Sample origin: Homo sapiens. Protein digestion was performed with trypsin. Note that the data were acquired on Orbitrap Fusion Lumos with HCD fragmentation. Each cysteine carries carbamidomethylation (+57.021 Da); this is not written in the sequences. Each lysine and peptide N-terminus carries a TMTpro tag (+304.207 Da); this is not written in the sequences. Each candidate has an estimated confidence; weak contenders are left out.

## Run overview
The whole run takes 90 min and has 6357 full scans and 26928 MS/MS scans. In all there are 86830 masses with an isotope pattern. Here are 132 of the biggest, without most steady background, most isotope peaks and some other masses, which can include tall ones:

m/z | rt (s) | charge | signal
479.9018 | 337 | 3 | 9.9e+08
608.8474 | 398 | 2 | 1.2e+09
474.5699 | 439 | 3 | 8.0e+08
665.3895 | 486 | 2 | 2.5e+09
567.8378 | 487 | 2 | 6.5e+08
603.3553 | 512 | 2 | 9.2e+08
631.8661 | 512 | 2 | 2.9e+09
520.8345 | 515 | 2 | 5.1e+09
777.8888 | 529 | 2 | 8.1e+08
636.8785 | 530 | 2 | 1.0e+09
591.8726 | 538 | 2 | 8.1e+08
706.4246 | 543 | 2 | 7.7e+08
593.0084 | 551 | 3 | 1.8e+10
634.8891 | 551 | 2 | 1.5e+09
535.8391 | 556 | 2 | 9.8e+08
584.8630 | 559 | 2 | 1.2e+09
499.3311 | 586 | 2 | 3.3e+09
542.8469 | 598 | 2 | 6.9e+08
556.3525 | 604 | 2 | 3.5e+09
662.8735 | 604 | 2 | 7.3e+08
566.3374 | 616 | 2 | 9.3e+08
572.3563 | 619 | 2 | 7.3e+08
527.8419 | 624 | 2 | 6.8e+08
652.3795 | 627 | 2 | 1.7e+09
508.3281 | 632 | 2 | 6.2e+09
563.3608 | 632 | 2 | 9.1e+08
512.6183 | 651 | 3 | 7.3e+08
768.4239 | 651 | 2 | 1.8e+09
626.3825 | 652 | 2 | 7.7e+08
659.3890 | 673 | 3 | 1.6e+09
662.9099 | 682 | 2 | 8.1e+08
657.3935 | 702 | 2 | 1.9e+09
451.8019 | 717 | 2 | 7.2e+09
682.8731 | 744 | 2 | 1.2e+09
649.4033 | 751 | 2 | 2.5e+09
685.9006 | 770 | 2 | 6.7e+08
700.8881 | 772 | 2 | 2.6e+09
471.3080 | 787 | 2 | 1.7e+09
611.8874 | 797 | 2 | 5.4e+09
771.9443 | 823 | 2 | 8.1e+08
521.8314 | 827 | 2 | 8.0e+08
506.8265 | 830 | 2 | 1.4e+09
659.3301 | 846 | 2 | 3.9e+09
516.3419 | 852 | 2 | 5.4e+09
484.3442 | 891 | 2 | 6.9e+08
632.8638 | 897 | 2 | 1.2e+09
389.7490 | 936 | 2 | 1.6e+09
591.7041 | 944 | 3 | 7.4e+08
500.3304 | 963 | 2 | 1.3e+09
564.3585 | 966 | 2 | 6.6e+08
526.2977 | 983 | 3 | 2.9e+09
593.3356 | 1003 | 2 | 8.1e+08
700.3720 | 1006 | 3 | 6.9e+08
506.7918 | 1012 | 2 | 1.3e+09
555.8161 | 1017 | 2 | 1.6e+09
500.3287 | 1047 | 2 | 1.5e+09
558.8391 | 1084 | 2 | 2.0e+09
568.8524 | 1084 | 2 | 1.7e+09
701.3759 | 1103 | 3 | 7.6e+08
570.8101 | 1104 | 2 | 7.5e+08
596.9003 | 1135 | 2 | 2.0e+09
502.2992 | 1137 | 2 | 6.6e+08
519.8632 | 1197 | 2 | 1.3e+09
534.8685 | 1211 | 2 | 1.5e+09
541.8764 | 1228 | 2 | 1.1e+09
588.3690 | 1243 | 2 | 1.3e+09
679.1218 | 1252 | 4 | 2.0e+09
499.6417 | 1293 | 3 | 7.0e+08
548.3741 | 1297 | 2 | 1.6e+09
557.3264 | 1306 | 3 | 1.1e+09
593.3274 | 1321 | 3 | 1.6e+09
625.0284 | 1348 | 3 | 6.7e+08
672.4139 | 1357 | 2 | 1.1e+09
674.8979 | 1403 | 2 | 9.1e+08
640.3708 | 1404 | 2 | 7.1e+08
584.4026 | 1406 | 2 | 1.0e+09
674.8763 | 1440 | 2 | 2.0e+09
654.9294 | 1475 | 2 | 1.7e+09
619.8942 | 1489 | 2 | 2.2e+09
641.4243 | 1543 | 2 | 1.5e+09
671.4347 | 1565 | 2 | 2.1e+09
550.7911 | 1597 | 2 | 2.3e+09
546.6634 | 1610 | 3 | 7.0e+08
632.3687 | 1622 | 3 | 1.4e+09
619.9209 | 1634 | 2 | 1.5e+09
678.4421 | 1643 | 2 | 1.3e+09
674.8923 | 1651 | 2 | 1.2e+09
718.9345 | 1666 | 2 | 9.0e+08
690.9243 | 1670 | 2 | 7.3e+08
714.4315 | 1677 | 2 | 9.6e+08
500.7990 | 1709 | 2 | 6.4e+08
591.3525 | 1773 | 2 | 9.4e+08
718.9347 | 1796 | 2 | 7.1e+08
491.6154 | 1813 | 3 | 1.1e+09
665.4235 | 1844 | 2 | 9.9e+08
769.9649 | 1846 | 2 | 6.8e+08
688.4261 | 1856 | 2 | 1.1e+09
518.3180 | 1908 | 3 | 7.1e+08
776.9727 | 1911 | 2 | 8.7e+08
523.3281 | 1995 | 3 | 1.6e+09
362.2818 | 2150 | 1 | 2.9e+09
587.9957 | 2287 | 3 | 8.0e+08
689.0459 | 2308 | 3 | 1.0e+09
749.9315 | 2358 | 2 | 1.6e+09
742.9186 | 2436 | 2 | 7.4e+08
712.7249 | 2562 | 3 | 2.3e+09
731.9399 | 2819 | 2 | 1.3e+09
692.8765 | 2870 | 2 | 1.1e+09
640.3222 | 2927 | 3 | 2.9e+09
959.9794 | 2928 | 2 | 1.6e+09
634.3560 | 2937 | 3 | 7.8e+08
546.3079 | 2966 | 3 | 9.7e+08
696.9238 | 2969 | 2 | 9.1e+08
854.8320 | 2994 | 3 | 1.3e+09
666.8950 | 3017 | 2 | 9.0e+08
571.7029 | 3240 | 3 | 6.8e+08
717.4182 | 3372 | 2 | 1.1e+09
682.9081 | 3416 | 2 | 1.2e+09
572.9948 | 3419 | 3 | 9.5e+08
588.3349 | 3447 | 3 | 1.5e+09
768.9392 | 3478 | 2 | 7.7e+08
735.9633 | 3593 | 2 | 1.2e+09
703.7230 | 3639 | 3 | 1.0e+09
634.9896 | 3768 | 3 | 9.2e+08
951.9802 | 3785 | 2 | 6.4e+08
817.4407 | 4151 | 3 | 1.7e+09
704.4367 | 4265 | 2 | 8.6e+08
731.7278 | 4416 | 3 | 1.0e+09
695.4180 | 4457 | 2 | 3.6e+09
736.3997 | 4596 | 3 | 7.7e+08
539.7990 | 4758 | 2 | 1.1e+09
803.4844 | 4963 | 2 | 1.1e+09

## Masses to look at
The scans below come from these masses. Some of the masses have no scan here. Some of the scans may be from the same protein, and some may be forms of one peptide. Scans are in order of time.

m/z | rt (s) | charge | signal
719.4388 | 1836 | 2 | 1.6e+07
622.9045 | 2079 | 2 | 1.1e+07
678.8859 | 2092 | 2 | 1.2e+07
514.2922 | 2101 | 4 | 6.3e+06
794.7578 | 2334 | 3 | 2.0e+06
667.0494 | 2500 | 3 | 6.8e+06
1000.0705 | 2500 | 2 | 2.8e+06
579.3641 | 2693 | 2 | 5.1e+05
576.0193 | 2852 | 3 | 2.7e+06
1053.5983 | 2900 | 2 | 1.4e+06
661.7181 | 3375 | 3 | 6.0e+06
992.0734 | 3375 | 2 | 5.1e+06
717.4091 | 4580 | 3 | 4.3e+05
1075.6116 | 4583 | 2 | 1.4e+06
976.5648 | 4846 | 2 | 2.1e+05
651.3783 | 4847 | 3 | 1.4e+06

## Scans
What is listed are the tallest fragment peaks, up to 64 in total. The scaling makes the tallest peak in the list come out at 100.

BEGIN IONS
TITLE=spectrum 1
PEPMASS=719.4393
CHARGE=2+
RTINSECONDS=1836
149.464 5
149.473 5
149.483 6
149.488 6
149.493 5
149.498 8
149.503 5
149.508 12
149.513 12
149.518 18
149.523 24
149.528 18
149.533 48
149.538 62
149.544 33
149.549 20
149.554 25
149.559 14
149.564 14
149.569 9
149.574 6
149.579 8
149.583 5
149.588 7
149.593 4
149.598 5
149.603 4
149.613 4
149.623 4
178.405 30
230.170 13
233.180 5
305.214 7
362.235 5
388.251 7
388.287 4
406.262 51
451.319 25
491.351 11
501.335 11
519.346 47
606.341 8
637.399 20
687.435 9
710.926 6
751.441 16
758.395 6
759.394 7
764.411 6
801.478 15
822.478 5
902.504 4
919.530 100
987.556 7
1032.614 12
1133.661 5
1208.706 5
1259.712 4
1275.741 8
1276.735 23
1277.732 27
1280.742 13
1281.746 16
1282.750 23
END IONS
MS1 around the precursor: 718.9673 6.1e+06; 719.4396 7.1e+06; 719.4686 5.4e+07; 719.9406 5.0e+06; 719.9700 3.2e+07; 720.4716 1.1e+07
Best candidate: TIPANWK, confident, 99%
Protein: AT-rich interactive domain-containing protein 4B (ARID4B, Q4LE39)
Assigned peaks:
ion	m/z
cleaved tag	305.21
b1	406.26
y1	451.32
a2	491.35
b2-18	501.34
b2	519.35
y2	637.40
b4	687.44
prec-17^2	710.93
y3	751.44
b5	801.48
y4	822.48
y5-17	902.50
y5	919.53
b6	987.56
y6	1032.61

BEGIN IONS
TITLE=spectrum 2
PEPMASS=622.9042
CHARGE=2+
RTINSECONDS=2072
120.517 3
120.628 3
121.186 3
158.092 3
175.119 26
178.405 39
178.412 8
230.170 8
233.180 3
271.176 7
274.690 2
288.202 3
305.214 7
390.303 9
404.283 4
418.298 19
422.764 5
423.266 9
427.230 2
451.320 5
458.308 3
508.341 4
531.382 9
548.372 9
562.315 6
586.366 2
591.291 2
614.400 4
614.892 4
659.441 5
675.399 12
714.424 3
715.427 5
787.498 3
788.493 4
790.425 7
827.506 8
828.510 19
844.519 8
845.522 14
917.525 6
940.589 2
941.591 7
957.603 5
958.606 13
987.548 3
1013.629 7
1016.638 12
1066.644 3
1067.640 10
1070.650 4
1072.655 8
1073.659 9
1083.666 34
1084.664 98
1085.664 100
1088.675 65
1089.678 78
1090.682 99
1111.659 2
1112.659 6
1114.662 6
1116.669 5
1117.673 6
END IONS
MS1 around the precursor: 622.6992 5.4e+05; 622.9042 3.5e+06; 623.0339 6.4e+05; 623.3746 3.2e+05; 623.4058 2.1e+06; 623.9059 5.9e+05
Best candidate: IIQQGLIR, fairly confident, 90%
Protein: Transcriptional repressor p66-alpha (GATAD2A, Q86YP4)
Assigned peaks:
ion	m/z
y1-17	158.09
y1	175.12
y2-17	271.18
y2	288.20
cleaved tag	305.21
a1	390.30
b1	418.30
y4	458.31
b2	531.38
y5	586.37
b3	659.44
y6	714.42
b4	787.50
y7	827.51
b5	844.52
b6	957.60

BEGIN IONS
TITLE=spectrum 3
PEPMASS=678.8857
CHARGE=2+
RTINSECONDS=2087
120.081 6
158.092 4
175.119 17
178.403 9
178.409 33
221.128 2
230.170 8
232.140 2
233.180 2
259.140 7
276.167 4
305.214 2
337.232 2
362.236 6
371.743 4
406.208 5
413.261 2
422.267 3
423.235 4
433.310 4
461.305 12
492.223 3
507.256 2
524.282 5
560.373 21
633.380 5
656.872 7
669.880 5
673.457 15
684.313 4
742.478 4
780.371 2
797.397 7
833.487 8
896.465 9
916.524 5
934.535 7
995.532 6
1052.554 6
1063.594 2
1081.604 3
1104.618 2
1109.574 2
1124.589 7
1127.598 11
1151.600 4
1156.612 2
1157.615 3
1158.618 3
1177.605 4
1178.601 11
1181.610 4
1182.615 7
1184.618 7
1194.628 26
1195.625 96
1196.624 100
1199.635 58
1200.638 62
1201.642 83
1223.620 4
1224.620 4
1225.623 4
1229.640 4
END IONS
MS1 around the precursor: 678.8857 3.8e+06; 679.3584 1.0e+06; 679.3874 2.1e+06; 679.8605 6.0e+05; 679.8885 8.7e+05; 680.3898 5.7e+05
Best candidate: GVVLCTFTR, confident, 99%
Protein: Small ribosomal subunit protein uS12m (MRPS12, O15235)
Assigned peaks:
ion	m/z
imm. F	120.08
y1-17	158.09
y1	175.12
y2-17	259.14
y2	276.17
cleaved tag	305.21
b1	362.24
y3-17	406.21
y3	423.24
a2	433.31
b2	461.31
y4-17	507.26
y4	524.28
b3	560.37
prec-18^2	669.88
b4	673.46
y5	684.31
y6-17	780.37
y6	797.40
b5	833.49
y7	896.47
b6-18	916.52
b6	934.54
y8	995.53
b7-18	1063.59
b7	1081.60

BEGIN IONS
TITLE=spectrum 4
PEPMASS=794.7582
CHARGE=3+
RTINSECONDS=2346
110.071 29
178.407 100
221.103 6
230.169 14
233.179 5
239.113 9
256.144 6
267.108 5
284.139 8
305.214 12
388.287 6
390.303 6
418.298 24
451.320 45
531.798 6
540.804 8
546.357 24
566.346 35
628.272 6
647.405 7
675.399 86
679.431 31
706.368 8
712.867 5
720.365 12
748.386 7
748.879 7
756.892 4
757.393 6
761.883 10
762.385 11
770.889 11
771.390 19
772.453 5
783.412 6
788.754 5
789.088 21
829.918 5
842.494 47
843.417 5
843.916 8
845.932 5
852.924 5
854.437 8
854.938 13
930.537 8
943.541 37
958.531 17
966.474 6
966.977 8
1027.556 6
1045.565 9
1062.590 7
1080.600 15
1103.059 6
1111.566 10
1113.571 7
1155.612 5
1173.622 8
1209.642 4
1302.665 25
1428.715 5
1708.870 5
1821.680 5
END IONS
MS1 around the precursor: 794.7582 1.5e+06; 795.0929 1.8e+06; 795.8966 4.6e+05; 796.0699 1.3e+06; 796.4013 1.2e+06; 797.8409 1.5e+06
Best candidate: LQEPWSQEHTYLDK, confident, 99%
Protein: MPN domain-containing protein (MPND, Q8N594)
Assigned peaks:
ion	m/z
imm. H	110.07
int. HT-18	221.10
int. HT	239.11
int. PW-28	256.14
int. EH	267.11
int. PW	284.14
cleaved tag	305.21
a1	390.30
b1	418.30
y1	451.32
y6-18^2	531.80
y6^2	540.80
b2	546.36
y2	566.35
int. PWSQE	628.27
a3	647.41
b3	675.40
y3	679.43
y9^2	712.87
b9^2	720.37
b10-18^2	761.88
b10-18^2+i	762.39
b10^2	770.89
b10^2+i	771.39
b4	772.45
prec-18^3	788.75
prec-17^3	789.09
y4	842.49
b11-18^2	843.42
b11-18^2+i	843.92
y11^2	854.44
y11^2+i	854.94
a5	930.54
y5	943.54
b5	958.53
b13^2	966.47
b13^2+i	966.98
b6-18	1027.56
b6	1045.57
y6-18	1062.59
y6	1080.60
b7-18	1155.61
b7	1173.62
y7	1209.64
b8	1302.67

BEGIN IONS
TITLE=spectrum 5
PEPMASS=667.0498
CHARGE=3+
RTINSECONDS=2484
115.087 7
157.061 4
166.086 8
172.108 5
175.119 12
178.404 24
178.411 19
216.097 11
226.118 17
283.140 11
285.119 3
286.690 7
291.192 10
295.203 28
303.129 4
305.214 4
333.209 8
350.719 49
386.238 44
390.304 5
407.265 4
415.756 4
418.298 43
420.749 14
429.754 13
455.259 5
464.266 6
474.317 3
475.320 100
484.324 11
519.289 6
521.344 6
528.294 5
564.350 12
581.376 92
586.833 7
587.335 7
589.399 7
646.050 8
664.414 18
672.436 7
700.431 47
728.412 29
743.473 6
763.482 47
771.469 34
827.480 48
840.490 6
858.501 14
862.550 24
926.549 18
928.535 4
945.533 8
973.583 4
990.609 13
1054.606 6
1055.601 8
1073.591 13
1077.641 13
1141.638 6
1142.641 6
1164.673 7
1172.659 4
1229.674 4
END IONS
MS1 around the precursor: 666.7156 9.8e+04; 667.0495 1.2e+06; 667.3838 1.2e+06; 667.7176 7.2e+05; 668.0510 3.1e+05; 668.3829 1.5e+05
Best candidate: LGPQASSQVVM(ox)PPLVR, confident, 99%
Protein: Transcriptional repressor p66-alpha (GATAD2A, Q86YP4)
Assigned peaks:
ion	m/z
y1	175.12
int. SQ	216.10
int. PQ	226.12
int. GPQ	283.14
int. SSQ-18	285.12
y5^2	291.19
int. SSQ	303.13
cleaved tag	305.21
a1	390.30
int. PPLV	407.27
b1	418.30
b2	475.32
y4	484.32
y9-17^2	519.29
y5-17	564.35
y5	581.38
y6-64	664.41
a4	672.44
b4	700.43
y6	728.41
a5	743.47
y7-64	763.48
b5	771.47
y7	827.48
b6-18	840.49
b6	858.50
y8-64	862.55
y8	926.55
b7	945.53
y9-64	990.61
y9	1054.61
y9+i	1055.60
b8	1073.59
y10-64	1077.64
y10	1141.64
y10+i	1142.64
y11-64	1164.67
b9	1172.66

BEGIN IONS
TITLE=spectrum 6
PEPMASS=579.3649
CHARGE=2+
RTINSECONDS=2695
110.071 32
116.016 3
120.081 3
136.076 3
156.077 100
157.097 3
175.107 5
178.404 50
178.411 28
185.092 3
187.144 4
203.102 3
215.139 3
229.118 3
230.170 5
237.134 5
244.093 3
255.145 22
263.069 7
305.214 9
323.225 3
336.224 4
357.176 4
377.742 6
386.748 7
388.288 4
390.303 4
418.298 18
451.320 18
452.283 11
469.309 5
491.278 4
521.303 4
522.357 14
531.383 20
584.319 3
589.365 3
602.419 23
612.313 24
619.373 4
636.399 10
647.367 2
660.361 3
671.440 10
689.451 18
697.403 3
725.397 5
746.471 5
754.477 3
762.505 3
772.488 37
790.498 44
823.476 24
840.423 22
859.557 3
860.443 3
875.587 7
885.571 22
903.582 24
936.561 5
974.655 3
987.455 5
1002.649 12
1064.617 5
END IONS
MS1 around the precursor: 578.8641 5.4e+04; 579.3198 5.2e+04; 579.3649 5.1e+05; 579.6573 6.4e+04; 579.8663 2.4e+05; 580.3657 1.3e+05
Best candidate: LLASTLVH, confident, 99%
Protein: Bcl-2-associated transcription factor 1 (BCLAF1, Q9NYF8)
Assigned peaks:
ion	m/z
imm. H	110.07
y1	156.08
int. TL-28	187.14
int. TL	215.14
y2-18	237.13
y2	255.15
cleaved tag	305.21
a1	390.30
b1	418.30
b2	531.38
b3	602.42
b4-18	671.44
b4	689.45
a5	762.51
b5-18	772.49
b5	790.50
a6	875.59
b6-18	885.57
b6	903.58
a7	974.66
b7	1002.65

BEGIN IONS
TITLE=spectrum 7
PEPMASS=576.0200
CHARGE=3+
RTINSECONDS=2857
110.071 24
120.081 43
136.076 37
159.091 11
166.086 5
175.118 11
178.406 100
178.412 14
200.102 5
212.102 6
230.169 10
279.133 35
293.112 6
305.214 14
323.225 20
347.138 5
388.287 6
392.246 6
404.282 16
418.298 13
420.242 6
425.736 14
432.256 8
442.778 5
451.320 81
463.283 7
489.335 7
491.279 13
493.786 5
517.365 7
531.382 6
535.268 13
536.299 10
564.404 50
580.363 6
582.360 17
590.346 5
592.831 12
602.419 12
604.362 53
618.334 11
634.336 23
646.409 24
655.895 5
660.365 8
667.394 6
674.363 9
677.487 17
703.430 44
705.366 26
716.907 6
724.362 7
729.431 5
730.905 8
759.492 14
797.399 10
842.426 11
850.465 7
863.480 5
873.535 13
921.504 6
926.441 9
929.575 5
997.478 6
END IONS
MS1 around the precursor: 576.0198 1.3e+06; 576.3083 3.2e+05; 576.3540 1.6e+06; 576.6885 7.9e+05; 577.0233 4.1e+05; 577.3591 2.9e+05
Best candidate: DALVM(ox)AQILK, confident, 99%
Protein: Transcription initiation factor TFIID subunit 9B (TAF9B, Q9HBM6)
Assigned peaks:
ion	m/z
cleaved tag	305.21
int. M(ox)AQ	347.14
a1	392.25
b1	420.24
y1	451.32
a2	463.28
b2	491.28
y2	564.40
b3	604.36
y3	677.49
b4	703.43
b5	850.47
b6	921.50

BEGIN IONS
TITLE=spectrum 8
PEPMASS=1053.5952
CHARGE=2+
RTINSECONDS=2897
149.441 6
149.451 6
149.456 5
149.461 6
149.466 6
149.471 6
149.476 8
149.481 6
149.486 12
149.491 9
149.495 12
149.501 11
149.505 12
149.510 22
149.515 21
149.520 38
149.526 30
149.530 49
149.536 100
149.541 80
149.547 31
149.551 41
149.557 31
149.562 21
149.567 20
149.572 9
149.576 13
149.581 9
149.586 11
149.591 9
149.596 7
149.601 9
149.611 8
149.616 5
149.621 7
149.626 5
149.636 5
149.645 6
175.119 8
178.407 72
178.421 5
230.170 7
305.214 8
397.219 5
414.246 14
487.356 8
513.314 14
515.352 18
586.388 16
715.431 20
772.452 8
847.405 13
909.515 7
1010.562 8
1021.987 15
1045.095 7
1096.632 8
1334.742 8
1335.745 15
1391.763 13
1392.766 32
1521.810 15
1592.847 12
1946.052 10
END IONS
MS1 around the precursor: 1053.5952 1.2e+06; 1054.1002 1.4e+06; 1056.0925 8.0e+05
Best candidate: PLAEGPQVTGPIEVPAAR, confident, 99%
Protein: Cysteine-rich protein 2 (CRIP2, P52943)
Assigned peaks:
ion	m/z
y1	175.12
cleaved tag	305.21
y4-17	397.22
y4	414.25
a2	487.36
y5	513.31
b2	515.35
b3	586.39
b4	715.43
b5	772.45
y9	909.52
y10	1010.56
b8	1096.63
y13	1334.74
y14	1391.76

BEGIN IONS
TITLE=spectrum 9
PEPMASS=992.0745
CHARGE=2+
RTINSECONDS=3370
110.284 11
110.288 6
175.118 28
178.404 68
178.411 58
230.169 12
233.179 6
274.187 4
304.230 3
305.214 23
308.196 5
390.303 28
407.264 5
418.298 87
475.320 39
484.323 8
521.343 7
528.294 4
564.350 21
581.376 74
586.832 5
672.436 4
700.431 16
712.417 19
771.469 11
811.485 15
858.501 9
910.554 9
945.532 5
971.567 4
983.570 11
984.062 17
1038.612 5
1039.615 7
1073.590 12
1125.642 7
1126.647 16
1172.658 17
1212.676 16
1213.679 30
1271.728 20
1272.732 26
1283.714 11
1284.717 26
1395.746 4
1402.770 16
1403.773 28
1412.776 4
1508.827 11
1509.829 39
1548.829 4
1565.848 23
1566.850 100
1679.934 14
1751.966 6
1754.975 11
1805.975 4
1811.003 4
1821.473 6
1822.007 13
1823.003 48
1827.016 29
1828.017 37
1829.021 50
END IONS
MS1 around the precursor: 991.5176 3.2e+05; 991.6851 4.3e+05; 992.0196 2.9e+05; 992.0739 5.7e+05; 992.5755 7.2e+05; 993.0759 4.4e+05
Compared with scan 5, the neutral mass is about 15.99 Da lighter. The peaks in common include that scan's b5, b6, b7, b8, b9, y1, y4 and y5. Moved by the same mass: scan 5's y6 to 712.42, y7 to 811.49, y8 to 910.55, y9 to 1038.61, y10 to 1125.64.
Best candidate: LGPQASSQVVMPPLVR, confident, 99%
Protein: Transcriptional repressor p66-alpha (GATAD2A, Q86YP4)
Assigned peaks:
ion	m/z
y1	175.12
y2	274.19
cleaved tag	305.21
int. PPL	308.20
a1	390.30
int. PPLV	407.26
b1	418.30
b2	475.32
y4	484.32
y5-17	564.35
y5	581.38
a4	672.44
b4	700.43
y6	712.42
b5	771.47
y7	811.49
b6	858.50
y8	910.55
b7	945.53
y9	1038.61
b8	1073.59
y10	1125.64
b9	1172.66
y11	1212.68
b10	1271.73
b10+i	1272.73
y12	1283.71
b11	1402.77
y14	1508.83
y15-17	1548.83
y15	1565.85

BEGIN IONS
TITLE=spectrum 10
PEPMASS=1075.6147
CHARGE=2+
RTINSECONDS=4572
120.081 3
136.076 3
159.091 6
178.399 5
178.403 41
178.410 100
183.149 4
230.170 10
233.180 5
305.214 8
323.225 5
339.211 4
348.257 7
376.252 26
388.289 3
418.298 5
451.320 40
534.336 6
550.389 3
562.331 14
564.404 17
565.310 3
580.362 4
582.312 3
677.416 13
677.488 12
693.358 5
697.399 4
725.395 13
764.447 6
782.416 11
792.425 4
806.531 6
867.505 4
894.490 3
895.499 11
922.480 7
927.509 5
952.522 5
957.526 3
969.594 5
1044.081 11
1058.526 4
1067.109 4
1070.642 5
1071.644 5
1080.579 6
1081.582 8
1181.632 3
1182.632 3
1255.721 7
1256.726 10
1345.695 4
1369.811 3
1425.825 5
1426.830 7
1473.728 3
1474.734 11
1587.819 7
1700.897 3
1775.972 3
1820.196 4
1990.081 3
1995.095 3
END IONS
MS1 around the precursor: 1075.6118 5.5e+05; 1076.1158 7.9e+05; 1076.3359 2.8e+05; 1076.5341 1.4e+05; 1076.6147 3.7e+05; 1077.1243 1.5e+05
Best candidate: AWYGLGQTYEILK, confident, 99%
Protein: Cell division cycle protein 23 homolog (CDC23, Q9UJX2)
Assigned peaks:
ion	m/z
imm. Y	136.08
imm. W	159.09
cleaved tag	305.21
a1	348.26
b1	376.25
y1	451.32
a2	534.34
b2	562.33
y2	564.40
y3	677.49
a3	697.40
b3	725.40
b4	782.42
y4	806.53
a5	867.51
b5	895.50
b6	952.52
y5	969.59
y6	1070.64
y6+i	1071.64
b7	1080.58
b7+i	1081.58
b8	1181.63
b8+i	1182.63
y8	1255.72
y8+i	1256.73
y10	1425.83
y10+i	1426.83
b10	1473.73

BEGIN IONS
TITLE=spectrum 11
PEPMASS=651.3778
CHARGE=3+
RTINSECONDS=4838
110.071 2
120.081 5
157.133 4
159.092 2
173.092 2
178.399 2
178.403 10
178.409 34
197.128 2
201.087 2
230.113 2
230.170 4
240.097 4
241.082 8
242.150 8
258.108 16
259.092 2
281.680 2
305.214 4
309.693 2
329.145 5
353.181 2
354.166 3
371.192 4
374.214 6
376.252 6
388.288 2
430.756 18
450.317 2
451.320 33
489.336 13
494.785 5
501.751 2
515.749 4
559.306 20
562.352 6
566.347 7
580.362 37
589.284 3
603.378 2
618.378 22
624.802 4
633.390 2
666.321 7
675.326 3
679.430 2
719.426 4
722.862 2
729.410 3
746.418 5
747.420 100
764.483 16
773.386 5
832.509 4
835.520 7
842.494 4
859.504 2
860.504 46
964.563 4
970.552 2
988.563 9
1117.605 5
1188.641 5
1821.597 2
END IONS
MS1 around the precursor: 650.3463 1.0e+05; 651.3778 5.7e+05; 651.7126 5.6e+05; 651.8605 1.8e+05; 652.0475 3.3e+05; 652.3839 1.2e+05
Best candidate: ALEELQEALAEK, confident, 99%
Protein: Protein Hook homolog 1 (HOOK1, Q9UJC3)
Assigned peaks:
ion	m/z
int. EA-28	173.09
int. EA	201.09
int. QE-28	230.11
int. QE-18	240.10
int. EE-18	241.08
int. LQ	242.15
int. QE	258.11
int. EE	259.09
y2-18^2	281.68
cleaved tag	305.21
int. QEA	329.15
int. ELQ-18	353.18
int. ELQ	371.19
b1	376.25
y1	451.32
b2	489.34
y2-18	562.35
y2	580.36
b3	618.38
y3-18	633.39
a4	719.43
b4-18	729.41
b4	747.42
y4	764.48
a5	832.51
y5	835.52
b5-18	842.49
b5	860.50
y6	964.56
b6-18	970.55
b6	988.56
b7	1117.61
b8	1188.64

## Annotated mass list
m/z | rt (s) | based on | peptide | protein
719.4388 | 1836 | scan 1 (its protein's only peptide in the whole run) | TIPANWK | ARID4B (rests on one peptide)
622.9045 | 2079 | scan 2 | IIQQGLIR | GATAD2A
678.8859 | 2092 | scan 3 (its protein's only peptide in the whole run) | GVVLCTFTR | MRPS12 (rests on one peptide)
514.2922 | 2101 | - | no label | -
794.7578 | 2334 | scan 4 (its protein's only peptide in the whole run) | LQEPWSQEHTYLDK | MPND (rests on one peptide)
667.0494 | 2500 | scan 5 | LGPQASSQVVM(ox)PPLVR | GATAD2A
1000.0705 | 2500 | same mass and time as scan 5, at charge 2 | LGPQASSQVVM(ox)PPLVR | GATAD2A
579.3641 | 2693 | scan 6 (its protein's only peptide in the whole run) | LLASTLVH | BCLAF1 (rests on one peptide)
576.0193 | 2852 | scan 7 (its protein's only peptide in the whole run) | DALVM(ox)AQILK | TAF9B (rests on one peptide)
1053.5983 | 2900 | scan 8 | PLAEGPQVTGPIEVPAAR | CRIP2
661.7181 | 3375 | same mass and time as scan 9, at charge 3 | LGPQASSQVVMPPLVR | GATAD2A
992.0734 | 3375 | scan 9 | LGPQASSQVVMPPLVR | GATAD2A
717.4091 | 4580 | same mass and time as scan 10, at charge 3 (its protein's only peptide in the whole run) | AWYGLGQTYEILK | CDC23 (rests on one peptide)
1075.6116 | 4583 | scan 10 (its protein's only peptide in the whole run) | AWYGLGQTYEILK | CDC23 (rests on one peptide)
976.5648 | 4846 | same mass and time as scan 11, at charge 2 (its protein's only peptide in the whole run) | ALEELQEALAEK | HOOK1 (rests on one peptide)
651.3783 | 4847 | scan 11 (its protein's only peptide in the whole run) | ALEELQEALAEK | HOOK1 (rests on one peptide)

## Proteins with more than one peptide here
- Scans 2, 5 and 9: 2 peptides of Transcriptional repressor p66-alpha (GATAD2A, Q86YP4). These scans cover residues 234-249 and 286-293 of its 633 residues.